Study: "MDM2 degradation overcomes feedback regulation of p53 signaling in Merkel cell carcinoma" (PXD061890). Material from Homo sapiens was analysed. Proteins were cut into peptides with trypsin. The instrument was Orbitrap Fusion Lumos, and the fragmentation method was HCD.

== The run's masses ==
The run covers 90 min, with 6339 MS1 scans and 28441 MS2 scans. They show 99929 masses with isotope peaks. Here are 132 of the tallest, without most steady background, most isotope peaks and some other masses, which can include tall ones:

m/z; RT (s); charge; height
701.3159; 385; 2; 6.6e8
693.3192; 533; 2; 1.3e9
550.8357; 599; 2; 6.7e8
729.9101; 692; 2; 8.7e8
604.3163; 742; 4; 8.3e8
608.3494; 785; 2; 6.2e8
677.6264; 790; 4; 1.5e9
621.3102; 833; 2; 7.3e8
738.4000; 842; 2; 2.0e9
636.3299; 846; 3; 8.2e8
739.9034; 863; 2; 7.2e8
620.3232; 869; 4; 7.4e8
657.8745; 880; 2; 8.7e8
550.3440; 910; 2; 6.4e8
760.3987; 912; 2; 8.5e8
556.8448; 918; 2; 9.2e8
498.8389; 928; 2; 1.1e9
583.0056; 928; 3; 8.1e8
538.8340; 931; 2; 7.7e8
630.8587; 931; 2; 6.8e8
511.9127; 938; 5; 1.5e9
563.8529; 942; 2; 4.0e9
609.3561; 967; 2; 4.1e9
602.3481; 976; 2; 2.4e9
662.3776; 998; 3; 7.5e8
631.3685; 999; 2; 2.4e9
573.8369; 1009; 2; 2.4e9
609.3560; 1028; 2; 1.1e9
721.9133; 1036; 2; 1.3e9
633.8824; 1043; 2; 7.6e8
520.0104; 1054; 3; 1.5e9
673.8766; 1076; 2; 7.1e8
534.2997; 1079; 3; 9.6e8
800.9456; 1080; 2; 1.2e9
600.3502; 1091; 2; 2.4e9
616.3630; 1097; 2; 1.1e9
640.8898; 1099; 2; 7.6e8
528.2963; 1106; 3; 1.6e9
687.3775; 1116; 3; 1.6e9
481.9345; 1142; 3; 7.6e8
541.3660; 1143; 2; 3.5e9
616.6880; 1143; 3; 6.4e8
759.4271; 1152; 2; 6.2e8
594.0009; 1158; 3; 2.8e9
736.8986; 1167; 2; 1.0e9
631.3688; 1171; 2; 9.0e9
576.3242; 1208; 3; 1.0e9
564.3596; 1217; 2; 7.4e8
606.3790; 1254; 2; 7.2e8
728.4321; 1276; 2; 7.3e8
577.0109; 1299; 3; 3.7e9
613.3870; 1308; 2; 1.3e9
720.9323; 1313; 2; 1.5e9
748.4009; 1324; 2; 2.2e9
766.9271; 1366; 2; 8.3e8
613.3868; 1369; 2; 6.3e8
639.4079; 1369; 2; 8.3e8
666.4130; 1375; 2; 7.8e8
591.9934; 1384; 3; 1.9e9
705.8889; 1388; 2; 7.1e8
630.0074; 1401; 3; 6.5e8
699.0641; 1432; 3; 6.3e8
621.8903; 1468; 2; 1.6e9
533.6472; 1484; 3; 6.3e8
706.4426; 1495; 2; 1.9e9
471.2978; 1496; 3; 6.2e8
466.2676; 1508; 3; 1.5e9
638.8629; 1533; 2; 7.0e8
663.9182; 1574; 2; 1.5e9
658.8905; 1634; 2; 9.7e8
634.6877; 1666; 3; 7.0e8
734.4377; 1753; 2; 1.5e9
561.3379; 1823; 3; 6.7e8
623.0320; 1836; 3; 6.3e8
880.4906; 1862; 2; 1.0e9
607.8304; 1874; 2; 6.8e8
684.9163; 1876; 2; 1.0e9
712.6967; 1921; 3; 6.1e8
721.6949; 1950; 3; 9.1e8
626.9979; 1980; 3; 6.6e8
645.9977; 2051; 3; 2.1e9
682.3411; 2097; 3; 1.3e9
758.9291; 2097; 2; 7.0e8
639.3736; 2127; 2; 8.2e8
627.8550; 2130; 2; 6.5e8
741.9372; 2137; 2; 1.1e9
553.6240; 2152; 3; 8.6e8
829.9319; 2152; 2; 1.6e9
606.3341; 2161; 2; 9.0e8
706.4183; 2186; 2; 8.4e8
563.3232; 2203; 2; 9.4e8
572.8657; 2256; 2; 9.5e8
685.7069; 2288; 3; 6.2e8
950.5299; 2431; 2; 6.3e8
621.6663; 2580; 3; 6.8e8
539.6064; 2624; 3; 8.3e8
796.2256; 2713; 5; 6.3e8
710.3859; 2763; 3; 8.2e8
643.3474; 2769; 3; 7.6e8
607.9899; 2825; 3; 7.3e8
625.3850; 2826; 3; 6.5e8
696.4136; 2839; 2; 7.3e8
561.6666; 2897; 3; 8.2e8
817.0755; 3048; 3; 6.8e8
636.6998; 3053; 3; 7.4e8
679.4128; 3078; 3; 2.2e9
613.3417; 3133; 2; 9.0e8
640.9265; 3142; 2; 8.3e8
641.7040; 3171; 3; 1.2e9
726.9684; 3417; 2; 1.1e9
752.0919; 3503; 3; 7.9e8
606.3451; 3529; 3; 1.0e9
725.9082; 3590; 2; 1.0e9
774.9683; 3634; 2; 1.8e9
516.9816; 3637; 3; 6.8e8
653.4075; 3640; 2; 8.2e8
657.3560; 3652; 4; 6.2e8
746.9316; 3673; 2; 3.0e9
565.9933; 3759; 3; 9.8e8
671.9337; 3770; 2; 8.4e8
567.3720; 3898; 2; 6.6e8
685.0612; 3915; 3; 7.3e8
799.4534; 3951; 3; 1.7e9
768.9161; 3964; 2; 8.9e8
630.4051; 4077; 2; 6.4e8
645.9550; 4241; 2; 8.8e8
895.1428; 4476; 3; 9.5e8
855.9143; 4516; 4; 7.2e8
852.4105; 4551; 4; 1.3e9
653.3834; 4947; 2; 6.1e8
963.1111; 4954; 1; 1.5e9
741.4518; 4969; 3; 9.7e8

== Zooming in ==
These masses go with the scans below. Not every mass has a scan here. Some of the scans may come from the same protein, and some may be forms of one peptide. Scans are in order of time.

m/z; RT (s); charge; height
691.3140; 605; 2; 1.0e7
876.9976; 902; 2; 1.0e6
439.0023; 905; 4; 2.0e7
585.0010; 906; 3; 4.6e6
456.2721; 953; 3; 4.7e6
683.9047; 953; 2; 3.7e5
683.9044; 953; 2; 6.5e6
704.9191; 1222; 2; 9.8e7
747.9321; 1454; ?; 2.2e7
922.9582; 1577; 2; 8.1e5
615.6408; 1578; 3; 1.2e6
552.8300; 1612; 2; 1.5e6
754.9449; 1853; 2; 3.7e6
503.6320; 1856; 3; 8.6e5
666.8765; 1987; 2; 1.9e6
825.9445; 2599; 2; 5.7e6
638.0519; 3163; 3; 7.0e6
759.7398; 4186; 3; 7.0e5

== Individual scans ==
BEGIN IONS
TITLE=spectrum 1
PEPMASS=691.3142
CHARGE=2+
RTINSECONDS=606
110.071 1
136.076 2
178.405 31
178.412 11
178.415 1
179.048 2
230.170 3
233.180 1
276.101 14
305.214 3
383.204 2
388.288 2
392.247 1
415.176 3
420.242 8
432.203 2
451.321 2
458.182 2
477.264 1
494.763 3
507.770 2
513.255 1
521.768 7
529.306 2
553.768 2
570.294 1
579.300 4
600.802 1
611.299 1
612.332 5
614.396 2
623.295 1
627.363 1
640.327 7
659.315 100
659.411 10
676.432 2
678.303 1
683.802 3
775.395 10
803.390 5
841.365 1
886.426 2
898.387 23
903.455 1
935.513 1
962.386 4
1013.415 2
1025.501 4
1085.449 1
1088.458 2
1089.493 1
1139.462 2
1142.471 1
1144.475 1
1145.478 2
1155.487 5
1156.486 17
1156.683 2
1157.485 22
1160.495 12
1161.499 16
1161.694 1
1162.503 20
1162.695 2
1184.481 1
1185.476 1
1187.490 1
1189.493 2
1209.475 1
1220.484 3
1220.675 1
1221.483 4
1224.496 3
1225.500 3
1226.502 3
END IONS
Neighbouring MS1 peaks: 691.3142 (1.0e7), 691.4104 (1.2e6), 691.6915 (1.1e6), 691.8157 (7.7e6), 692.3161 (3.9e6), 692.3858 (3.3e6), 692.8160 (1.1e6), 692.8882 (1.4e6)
Possible identities:
- [+304.2071]-DGYYM[+15.9949]RPC[+57.0215] [very likely, 90%]
Source protein: 4-trimethylaminobutyraldehyde dehydrogenase (ALDH9A1, P49189)
Fragment assignments: 659.315 [precursor-CH4SO++] | 898.387 [y7-CH4SO] | 276.101 [y2] | 775.395 [a4] | 420.242 [b1] | 640.327 [b3] | 612.332 [a3] | 803.390 [b4] | 962.386 [y7] | 305.214 [tag ion] | 415.176 [y3-NH3] | 432.203 [y3] | 179.048 [y1] | 136.076 [imm(Y)] | 553.768 [b6++] | 886.426 [b5-CH4SO] | 477.264 [b2] | 392.247 [a1] | 678.303 [y5-CH4SO] | 1089.493 [b6-NH3] | 841.365 [y6-CH4SO]

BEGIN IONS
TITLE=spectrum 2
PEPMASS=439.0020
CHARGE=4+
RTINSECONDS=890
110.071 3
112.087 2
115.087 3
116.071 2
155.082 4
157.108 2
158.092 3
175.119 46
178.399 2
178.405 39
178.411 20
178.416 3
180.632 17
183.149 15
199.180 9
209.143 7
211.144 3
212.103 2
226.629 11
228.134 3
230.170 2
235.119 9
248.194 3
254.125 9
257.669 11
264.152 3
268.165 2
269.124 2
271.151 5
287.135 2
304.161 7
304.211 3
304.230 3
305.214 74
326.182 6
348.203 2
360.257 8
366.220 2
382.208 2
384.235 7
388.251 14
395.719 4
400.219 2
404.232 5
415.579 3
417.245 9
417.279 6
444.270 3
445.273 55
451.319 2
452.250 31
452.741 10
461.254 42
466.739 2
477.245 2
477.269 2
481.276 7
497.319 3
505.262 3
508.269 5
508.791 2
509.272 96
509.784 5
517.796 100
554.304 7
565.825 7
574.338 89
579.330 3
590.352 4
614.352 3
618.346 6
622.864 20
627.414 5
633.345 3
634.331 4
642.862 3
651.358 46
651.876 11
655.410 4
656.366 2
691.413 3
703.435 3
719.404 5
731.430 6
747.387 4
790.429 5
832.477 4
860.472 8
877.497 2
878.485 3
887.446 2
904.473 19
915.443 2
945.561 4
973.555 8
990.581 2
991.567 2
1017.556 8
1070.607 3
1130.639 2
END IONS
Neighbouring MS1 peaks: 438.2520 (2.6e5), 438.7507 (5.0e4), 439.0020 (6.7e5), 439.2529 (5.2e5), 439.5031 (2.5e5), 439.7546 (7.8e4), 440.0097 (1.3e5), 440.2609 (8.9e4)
Possible identities:
- [+304.2071]-M[+15.9949]GPLINRPHLER [near certain, 99%]
Source protein: 4-trimethylaminobutyraldehyde dehydrogenase (ALDH9A1, P49189)
Fragment assignments: 517.796 [y8++] | 509.272 [b2] | 574.338 [y9++] | 305.214 [tag ion] | 445.273 [b2-CH4SO] | 651.358 [y5] | 175.119 [y1] | 461.254 [y7++] | 452.250 [b1] | 622.864 [y10++] | 904.473 [y7-NH3] | 183.149 [internal PL-CO] | 452.741 [y7-NH3++] | 417.245 [y3] | 235.119 [internal PH] | 1017.556 [y8-NH3] | 565.825 [y9-NH3++] | 304.161 [y2] | 481.276 [a2] | 384.235 [internal INR] | 554.304 [y4] | 326.182 [y5++] | 719.404 [b4] | 404.232 [y6++] | 790.429 [y6-NH3] | 271.151 [internal NR] | 155.082 [internal GP] | 634.331 [y5-NH3] | 655.410 [b4-CH4SO] | 395.719 [y6-NH3++] | 497.319 [internal LINR] | 211.144 [internal PL] | 415.579 [y10+++] | 505.262 [internal NRPH] | 691.413 [a4] | 158.092 [y1-NH3] | 633.345 [y5-H2O] | 614.352 [y10-NH3++] | 110.071 [imm(H)] | 642.862 [y11-NH3++] | 228.134 [internal IN] | 157.108 [y1-H2O] | 268.165 [internal GPL] | 508.791 [y8-H2O++] | 477.245 [internal PHLE] | 112.087 [imm(R-NH3)] | 348.203 [internal PHL] | 400.219 [y3-NH3] | 287.135 [y2-NH3] | 1130.639 [y9-NH3]

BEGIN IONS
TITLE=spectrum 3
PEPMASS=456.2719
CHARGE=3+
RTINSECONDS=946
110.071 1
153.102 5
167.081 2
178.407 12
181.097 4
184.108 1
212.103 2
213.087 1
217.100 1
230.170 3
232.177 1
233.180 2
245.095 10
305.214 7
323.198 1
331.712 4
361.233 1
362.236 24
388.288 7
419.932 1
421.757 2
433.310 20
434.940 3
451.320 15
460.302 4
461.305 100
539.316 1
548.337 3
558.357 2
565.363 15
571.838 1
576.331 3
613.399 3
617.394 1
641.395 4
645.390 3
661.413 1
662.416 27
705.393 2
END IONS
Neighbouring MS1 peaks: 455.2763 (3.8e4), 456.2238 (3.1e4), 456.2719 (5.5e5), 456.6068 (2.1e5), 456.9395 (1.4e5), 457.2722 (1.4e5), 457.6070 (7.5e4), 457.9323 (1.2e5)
Possible identities:
- [+304.2071]-GVPM[+15.9949]PNK[+304.2071] [near certain, 99%]
Source protein: Alpha-2-macroglobulin (A2M, Q7SIH1, Bos taurus), a common contaminant
Fragment assignments: 461.305 [b2] | 662.416 [y3] | 362.236 [b1] | 433.310 [a2] | 565.363 [y2] | 451.320 [y1] | 245.095 [internal PM[+15.9949]] | 305.214 [tag ion] | 641.395 [b4-CH4SO] | 331.712 [y3++] | 548.337 [y2-NH3] | 434.940 [precursor-CH4SO+++] | 645.390 [y3-NH3] | 705.393 [b4] | 558.357 [b3] | 212.103 [internal PN] | 217.100 [internal PM[+15.9949]-CO] | 184.108 [internal PN-CO] | 323.198 [y3-NH3++]

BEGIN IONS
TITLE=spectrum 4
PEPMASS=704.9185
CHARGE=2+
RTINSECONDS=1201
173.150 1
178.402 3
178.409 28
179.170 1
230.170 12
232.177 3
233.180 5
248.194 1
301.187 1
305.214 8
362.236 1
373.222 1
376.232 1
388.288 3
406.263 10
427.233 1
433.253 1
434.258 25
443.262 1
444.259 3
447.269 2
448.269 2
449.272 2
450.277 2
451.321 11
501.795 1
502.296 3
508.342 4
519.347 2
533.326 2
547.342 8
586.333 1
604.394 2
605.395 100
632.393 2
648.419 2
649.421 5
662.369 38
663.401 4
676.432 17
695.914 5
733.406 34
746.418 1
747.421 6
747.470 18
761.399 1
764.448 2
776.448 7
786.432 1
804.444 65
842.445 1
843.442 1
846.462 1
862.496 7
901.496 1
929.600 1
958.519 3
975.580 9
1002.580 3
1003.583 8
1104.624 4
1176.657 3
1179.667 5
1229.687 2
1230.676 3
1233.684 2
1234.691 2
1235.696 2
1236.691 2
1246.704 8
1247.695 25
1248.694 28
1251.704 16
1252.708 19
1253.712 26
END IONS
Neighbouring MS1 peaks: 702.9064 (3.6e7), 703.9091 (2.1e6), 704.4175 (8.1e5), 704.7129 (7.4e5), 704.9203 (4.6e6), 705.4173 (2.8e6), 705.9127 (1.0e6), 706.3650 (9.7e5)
Possible identities:
- [+304.2071]-ELDAAPGK[+304.2071] [near certain, 99%]
Source protein: Protein SDA1 homolog (SDAD1, Q9NVU7)
Fragment assignments: 605.395 [y3] | 804.444 [b5] | 662.369 [b3] | 733.406 [b4] | 434.258 [b1] | 747.470 [y5] | 676.432 [y4] | 451.321 [y1] | 406.263 [a1] | 975.580 [y7] | 305.214 [tag ion] | 547.342 [b2] | 862.496 [y6] | 776.448 [a5] | 695.914 [precursor-H2O++] | 508.342 [y2] | 958.519 [b7] | 519.347 [a2] | 901.496 [b6] | 786.432 [b5-H2O]

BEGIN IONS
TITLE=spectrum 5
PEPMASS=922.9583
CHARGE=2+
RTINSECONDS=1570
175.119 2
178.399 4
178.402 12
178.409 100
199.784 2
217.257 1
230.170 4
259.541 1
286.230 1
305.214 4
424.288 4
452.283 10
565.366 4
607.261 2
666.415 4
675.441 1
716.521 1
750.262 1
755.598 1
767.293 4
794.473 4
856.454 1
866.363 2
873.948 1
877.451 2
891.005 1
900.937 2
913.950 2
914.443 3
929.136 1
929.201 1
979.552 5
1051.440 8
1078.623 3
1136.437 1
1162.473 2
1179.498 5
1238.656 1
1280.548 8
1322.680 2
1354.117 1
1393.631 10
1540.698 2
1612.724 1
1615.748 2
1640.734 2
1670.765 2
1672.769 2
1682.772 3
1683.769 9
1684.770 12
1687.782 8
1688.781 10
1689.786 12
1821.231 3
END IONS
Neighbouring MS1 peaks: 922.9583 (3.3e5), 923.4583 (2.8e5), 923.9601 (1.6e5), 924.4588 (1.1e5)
Possible identities:
- [+304.2071]-FLTQGQVC[+57.0215]C[+57.0215]NGTR [near certain, 99%]
Source protein: 4-trimethylaminobutyraldehyde dehydrogenase (ALDH9A1, P49189)
Fragment assignments: 1393.631 [y12] | 452.283 [b1] | 1051.440 [y9] | 1280.548 [y11] | 1179.498 [y10] | 979.552 [b6] | 424.288 [a1] | 305.214 [tag ion] | 565.366 [b2] | 767.293 [y6] | 794.473 [b4] | 666.415 [b3] | 914.443 [precursor-NH3++] | 1078.623 [b7] | 866.363 [y7] | 913.950 [precursor-H2O++] | 607.261 [y5] | 175.119 [y1] | 1162.473 [y10-NH3] | 750.262 [y6-NH3] | 1238.656 [b8]

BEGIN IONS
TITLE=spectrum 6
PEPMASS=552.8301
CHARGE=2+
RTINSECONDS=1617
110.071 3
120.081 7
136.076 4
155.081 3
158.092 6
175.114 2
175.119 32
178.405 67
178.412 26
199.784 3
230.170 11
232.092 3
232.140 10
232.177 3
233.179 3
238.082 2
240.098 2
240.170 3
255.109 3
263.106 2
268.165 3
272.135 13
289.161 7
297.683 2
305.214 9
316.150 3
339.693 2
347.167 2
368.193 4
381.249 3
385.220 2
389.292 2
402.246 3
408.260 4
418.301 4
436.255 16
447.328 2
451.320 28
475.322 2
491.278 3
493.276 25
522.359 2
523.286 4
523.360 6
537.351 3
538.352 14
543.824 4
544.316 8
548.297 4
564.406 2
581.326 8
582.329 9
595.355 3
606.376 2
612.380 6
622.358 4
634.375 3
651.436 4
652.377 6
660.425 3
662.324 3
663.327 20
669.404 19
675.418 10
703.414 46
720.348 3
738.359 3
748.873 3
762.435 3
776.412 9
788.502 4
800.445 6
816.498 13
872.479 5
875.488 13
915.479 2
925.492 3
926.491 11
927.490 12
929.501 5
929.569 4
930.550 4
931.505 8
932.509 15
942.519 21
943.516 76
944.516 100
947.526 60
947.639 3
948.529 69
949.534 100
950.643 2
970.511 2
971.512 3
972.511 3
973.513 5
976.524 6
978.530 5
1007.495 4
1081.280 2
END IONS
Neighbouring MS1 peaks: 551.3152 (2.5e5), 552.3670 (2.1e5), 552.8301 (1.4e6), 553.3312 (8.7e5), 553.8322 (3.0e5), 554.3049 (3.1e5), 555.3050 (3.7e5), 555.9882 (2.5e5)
Possible identities:
- [+304.2071]-MGPLINR [near certain, 99%]
Source protein: 4-trimethylaminobutyraldehyde dehydrogenase (ALDH9A1, P49189) (or a close relative)
Fragment assignments: 703.414 [b4] | 175.119 [y1] | 493.276 [b2] | 669.404 [y6] | 436.255 [b1] | 272.135 [y2-NH3] | 816.498 [b5] | 675.418 [a4] | 305.214 [tag ion] | 544.316 [precursor-NH3++] | 289.161 [y2] | 652.377 [y6-NH3] | 158.092 [y1-NH3] | 612.380 [y5] | 788.502 [a5] | 408.260 [a1] | 543.824 [precursor-H2O++] | 402.246 [y3] | 595.355 [y5-NH3] | 385.220 [y3-NH3]

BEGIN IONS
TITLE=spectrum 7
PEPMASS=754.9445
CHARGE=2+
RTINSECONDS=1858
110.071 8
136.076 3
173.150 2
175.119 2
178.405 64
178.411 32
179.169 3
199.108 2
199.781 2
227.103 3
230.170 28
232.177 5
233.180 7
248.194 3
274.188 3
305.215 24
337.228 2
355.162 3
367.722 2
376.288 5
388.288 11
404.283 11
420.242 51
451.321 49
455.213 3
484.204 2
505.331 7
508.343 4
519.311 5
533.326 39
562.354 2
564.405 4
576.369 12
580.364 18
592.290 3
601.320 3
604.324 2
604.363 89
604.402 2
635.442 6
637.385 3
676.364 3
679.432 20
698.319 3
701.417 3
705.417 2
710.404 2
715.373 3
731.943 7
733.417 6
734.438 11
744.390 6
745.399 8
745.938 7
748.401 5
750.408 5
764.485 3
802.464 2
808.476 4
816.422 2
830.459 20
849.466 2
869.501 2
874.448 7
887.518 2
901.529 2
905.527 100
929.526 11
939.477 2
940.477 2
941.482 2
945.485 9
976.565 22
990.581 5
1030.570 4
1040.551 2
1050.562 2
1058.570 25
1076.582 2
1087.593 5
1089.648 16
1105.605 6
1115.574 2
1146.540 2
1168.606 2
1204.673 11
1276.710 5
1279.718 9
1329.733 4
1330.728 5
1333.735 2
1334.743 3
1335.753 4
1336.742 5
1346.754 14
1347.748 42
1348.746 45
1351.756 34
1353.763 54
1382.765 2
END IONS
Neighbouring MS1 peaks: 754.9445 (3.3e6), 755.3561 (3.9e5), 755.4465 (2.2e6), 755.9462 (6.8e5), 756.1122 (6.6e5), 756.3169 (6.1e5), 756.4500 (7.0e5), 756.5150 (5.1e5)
Possible identities:
- [+304.2071]-DLAPEVEK[+304.2071] [near certain, 99%]
Source protein: AP-1 complex subunit gamma-like 2 (AP1G2, O75843)
Fragment assignments: 905.527 [y5] | 604.363 [b3] | 420.242 [b1] | 451.321 [y1] | 533.326 [b2] | 1058.570 [b7] | 305.215 [tag ion] | 976.565 [y6] | 830.459 [b5] | 679.432 [y3] | 580.364 [y2] | 1089.648 [y7] | 576.369 [a3] | 929.526 [b6] | 505.331 [a2] | 745.938 [precursor-H2O++] | 1030.570 [a7] | 808.476 [y4] | 701.417 [b4] | 227.103 [internal PE] | 455.213 [internal PEVE] | 901.529 [a6] | 199.108 [internal PE-CO] | 887.518 [y5-H2O] | 1040.551 [b7-H2O] | 562.354 [y2-H2O] | 802.464 [a5]

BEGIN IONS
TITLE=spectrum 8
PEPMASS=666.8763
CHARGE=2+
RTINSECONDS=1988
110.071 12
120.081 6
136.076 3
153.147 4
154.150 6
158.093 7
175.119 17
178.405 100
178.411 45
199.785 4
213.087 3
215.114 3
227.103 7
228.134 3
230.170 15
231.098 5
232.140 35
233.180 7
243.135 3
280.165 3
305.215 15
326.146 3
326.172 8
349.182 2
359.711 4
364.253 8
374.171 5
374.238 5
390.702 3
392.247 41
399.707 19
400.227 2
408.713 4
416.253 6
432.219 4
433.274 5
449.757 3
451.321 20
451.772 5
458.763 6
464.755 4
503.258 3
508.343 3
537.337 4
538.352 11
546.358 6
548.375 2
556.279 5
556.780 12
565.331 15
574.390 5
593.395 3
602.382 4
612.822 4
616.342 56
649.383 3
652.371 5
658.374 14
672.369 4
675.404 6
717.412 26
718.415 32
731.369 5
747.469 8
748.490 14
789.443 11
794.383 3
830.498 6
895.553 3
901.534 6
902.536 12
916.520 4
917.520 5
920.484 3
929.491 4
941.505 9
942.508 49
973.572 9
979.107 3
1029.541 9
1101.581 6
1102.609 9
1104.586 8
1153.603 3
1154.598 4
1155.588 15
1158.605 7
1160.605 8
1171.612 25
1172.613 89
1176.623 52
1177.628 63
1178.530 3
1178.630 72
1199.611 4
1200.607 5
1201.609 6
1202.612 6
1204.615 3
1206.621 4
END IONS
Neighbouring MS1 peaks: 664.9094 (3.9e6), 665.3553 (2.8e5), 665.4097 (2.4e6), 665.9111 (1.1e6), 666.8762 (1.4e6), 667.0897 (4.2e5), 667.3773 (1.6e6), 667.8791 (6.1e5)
Possible identities:
- [+304.2071]-SPLDLAAEGR [near certain, 99%]
Source protein: E3 ubiquitin-protein ligase MIB2 (MIB2, Q96AX9)
Fragment assignments: 616.342 [y6] | 392.247 [b1] | 232.140 [y2] | 717.412 [b4] | 175.119 [y1] | 305.215 [tag ion] | 941.505 [y9] | 364.253 [a1] | 326.172 [internal PLD] | 158.093 [y1-NH3] | 830.498 [b5] | 901.534 [b6] | 574.390 [a3] | 731.369 [y7] | 602.382 [b3] | 432.219 [y4] | 503.258 [y5] | 215.114 [y2-NH3]

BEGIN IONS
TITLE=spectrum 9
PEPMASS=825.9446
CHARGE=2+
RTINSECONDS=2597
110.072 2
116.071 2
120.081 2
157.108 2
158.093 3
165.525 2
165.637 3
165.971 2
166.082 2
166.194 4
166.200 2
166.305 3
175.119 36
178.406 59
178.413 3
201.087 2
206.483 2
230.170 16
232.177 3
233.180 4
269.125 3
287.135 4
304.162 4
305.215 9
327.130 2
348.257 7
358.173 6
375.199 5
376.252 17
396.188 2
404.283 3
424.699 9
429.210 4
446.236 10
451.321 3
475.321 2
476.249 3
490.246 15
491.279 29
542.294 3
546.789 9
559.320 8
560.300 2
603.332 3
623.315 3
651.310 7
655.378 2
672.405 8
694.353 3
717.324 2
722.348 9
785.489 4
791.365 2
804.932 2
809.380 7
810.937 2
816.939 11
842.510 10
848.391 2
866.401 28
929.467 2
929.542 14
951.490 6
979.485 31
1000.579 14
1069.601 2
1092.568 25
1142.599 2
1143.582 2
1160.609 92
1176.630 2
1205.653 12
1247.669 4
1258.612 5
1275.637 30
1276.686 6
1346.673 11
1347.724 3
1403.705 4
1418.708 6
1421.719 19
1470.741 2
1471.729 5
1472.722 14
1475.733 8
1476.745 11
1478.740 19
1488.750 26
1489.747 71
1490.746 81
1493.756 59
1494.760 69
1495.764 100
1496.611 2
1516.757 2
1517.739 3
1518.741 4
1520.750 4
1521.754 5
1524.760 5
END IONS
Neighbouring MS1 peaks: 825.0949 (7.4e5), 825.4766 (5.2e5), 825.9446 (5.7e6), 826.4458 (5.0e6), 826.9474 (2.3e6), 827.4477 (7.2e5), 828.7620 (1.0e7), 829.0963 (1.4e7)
Possible identities:
- [+304.2071]-ADC[+57.0215]ASGILLAAER [near certain, 99%]
Source protein: AP-1 complex subunit gamma-like 2 (AP1G2, O75843)
Fragment assignments: 1160.609 [y11] | 175.119 [y1] | 979.485 [b7] | 1275.637 [y12] | 491.279 [b2] | 866.401 [b6] | 1092.568 [b8] | 376.252 [b1] | 1000.579 [y10] | 929.542 [y9] | 1205.653 [b9] | 816.939 [precursor-H2O++] | 446.236 [y4] | 842.510 [y8] | 305.215 [tag ion] | 722.348 [b4] | 559.320 [y5] | 672.405 [y6] | 809.380 [b5] | 348.257 [a1] | 651.310 [b3] | 951.490 [a7] | 358.173 [y3-NH3] | 1276.686 [b10] | 375.199 [y3] | 1258.612 [y12-NH3] | 785.489 [y7] | 429.210 [y4-NH3] | 304.162 [y2] | 287.135 [y2-NH3] | 158.093 [y1-NH3] | 623.315 [a3] | 694.353 [a4] | 1347.724 [b11] | 542.294 [y5-NH3] | 1143.582 [y11-NH3] | 848.391 [b6-H2O] | 1142.599 [y11-H2O] | 655.378 [y6-NH3] | 157.108 [y1-H2O] | 791.365 [b5-H2O]

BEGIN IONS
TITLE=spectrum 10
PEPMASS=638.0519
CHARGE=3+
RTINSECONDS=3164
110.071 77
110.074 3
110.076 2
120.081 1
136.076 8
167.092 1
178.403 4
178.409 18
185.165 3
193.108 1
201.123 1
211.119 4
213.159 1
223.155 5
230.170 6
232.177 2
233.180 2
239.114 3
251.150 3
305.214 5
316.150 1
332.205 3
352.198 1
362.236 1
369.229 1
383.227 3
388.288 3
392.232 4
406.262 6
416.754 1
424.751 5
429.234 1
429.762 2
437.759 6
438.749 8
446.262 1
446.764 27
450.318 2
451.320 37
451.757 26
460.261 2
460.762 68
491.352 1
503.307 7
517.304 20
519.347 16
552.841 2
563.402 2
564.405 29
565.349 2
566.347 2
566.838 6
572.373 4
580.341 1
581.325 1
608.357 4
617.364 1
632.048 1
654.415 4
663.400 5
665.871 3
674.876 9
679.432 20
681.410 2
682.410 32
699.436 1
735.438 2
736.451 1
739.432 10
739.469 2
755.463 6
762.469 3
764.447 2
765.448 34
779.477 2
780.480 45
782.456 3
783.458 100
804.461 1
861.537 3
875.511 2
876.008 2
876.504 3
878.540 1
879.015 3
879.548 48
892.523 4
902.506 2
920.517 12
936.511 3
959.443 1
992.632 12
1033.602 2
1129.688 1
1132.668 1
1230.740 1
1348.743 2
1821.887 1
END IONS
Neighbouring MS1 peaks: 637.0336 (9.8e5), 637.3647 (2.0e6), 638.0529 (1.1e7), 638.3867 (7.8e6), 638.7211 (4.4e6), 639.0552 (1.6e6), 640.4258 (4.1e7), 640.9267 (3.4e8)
Possible identities:
- [+304.2071]-TLYTHIVTDIK[+304.2071] [near certain, 99%]
Source protein: Protein SDA1 homolog (SDAD1, Q9NVU7)
Fragment assignments: 783.458 [b4] | 110.071 [imm(H)] | 460.762 [b5++] | 879.548 [y5] | 780.480 [y4] | 451.320 [y1] | 765.448 [b4-H2O] | 682.410 [b3] | 564.405 [y2] | 451.757 [b5-H2O++] | 679.432 [y3] | 517.304 [b6++] | 519.347 [b2] | 920.517 [b5] | 992.632 [y6] | 674.876 [b9++] | 136.076 [imm(Y)] | 406.262 [b1] | 755.463 [a4] | 566.838 [b7++] | 223.155 [internal HI-CO] | 305.214 [tag ion] | 211.119 [internal TH-CO] | 608.357 [b8-H2O++] | 892.523 [a5] | 654.415 [a3] | 665.871 [b9-H2O++] | 185.165 [internal IV-CO] | 861.537 [y5-H2O] | 762.469 [y4-H2O] | 239.114 [internal TH] | 251.150 [internal HI] | 1033.602 [b6] | 902.506 [b5-H2O] | 1348.743 [b9] | 565.349 [y7++] | 491.352 [a2] | 352.198 [internal THI] | 1129.688 [y7] | 617.364 [b8++] | 429.234 [internal IVTD] | 1230.740 [y8] | 1132.668 [b7] | 632.048 [precursor-H2O+++] | 213.159 [internal IV] | 316.150 [internal VTD] | 201.123 [internal VT]

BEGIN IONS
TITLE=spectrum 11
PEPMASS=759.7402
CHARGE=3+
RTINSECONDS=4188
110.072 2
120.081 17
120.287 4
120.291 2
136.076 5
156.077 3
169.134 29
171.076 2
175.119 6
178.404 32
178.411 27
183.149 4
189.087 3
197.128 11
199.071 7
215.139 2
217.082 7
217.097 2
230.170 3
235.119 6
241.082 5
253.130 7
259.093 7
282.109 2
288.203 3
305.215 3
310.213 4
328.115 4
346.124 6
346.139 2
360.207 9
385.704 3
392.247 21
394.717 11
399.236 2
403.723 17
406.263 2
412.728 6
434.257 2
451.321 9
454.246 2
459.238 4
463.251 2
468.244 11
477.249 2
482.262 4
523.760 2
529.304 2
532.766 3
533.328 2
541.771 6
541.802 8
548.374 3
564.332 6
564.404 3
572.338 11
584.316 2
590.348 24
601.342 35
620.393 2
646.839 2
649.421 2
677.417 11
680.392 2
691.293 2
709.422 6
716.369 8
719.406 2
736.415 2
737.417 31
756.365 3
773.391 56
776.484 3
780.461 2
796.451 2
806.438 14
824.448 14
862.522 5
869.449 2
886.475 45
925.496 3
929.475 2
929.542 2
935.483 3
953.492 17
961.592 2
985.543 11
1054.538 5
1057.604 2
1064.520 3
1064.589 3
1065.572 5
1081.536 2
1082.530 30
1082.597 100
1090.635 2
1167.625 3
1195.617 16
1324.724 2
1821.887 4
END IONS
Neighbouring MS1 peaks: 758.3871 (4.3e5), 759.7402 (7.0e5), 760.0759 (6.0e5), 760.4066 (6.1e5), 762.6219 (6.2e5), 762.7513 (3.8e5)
Possible identities:
- [+304.2071]-SPTFSEELPVLGDGQQLR [near certain, 99%]
Source protein: Spindle and centriole-associated protein 1 (SPICE1, Q8N0Z3)
Fragment assignments: 1082.597 [y10] | 773.391 [y7] | 886.475 [y8] | 601.342 [y5] | 737.417 [b4] | 1082.530 [b7] | 169.134 [internal PV-CO] | 590.348 [b3] | 392.247 [b1] | 120.081 [imm(F)] | 953.492 [b6] | 1195.617 [b8] | 806.438 [b5-H2O] | 824.448 [b5] | 197.128 [internal PV] | 985.543 [y9] | 572.338 [b3-H2O] | 716.369 [y6] | 541.802 [y10++] | 217.082 [internal SE] | 199.071 [internal SE-H2O] | 259.093 [internal EE] | 346.124 [internal SEE] | 175.119 [y1] | 709.422 [a4] | 1054.538 [a7] | 1065.572 [y10-NH3] | 241.082 [internal EE-H2O] | 310.213 [internal LPV] | 328.115 [internal SEE-H2O] | 482.262 [internal PVLGD] | 189.087 [internal SE-CO] | 935.483 [b6-H2O] | 288.203 [y2] | 1064.589 [y10-H2O] | 756.365 [y7-NH3] | 925.496 [a6] | 1167.625 [a8] | 1064.520 [b7-H2O] | 305.215 [tag ion] | 719.406 [b4-H2O] | 691.293 [internal PTFSEE] | 1324.724 [y12] | 584.316 [y5-NH3] | 796.451 [a5] | 869.449 [y8-NH3] | 399.236 [y3-NH3]

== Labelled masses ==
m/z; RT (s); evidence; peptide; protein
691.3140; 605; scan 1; [+304.2071]-DGYYM[+15.9949]RPC[+57.0215]; ALDH9A1
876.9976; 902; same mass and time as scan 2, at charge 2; [+304.2071]-M[+15.9949]GPLINRPHLER; ALDH9A1
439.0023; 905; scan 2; [+304.2071]-M[+15.9949]GPLINRPHLER; ALDH9A1
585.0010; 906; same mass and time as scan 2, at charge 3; [+304.2071]-M[+15.9949]GPLINRPHLER; ALDH9A1
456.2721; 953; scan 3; [+304.2071]-GVPM[+15.9949]PNK[+304.2071]; A2M of Bos taurus, a contaminant
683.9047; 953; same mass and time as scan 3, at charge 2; [+304.2071]-GVPM[+15.9949]PNK[+304.2071]; A2M of Bos taurus, a contaminant
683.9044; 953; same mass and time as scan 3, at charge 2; [+304.2071]-GVPM[+15.9949]PNK[+304.2071]; A2M of Bos taurus, a contaminant
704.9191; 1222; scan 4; [+304.2071]-ELDAAPGK[+304.2071]; SDAD1
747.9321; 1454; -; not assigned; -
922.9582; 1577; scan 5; [+304.2071]-FLTQGQVC[+57.0215]C[+57.0215]NGTR; ALDH9A1
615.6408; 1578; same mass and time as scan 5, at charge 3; [+304.2071]-FLTQGQVC[+57.0215]C[+57.0215]NGTR; ALDH9A1
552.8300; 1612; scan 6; [+304.2071]-MGPLINR; ALDH9A1 (or a close relative)
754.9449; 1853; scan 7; [+304.2071]-DLAPEVEK[+304.2071]; AP1G2
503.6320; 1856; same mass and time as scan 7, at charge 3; [+304.2071]-DLAPEVEK[+304.2071]; AP1G2
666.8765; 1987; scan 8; [+304.2071]-SPLDLAAEGR; MIB2
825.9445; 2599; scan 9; [+304.2071]-ADC[+57.0215]ASGILLAAER; AP1G2
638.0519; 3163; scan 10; [+304.2071]-TLYTHIVTDIK[+304.2071]; SDAD1
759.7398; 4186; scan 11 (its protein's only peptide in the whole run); [+304.2071]-SPTFSEELPVLGDGQQLR; SPICE1 (rests on one peptide)

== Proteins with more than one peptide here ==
- Scans 1, 2, 5 and 6: 4 peptides of 4-trimethylaminobutyraldehyde dehydrogenase (ALDH9A1, P49189). These scans cover residues 281-293, 327-338 and 369-376 of its 494 residues. 1 of the peptides could also come from a close relative.
- Scans 4 and 10: 2 peptides of Protein SDA1 homolog (SDAD1, Q9NVU7). These scans cover residues 136-146 and 567-574 of its 687 residues.
- Scans 7 and 9: 2 peptides of AP-1 complex subunit gamma-like 2 (AP1G2, O75843). These scans cover residues 138-145 and 399-411 of its 785 residues.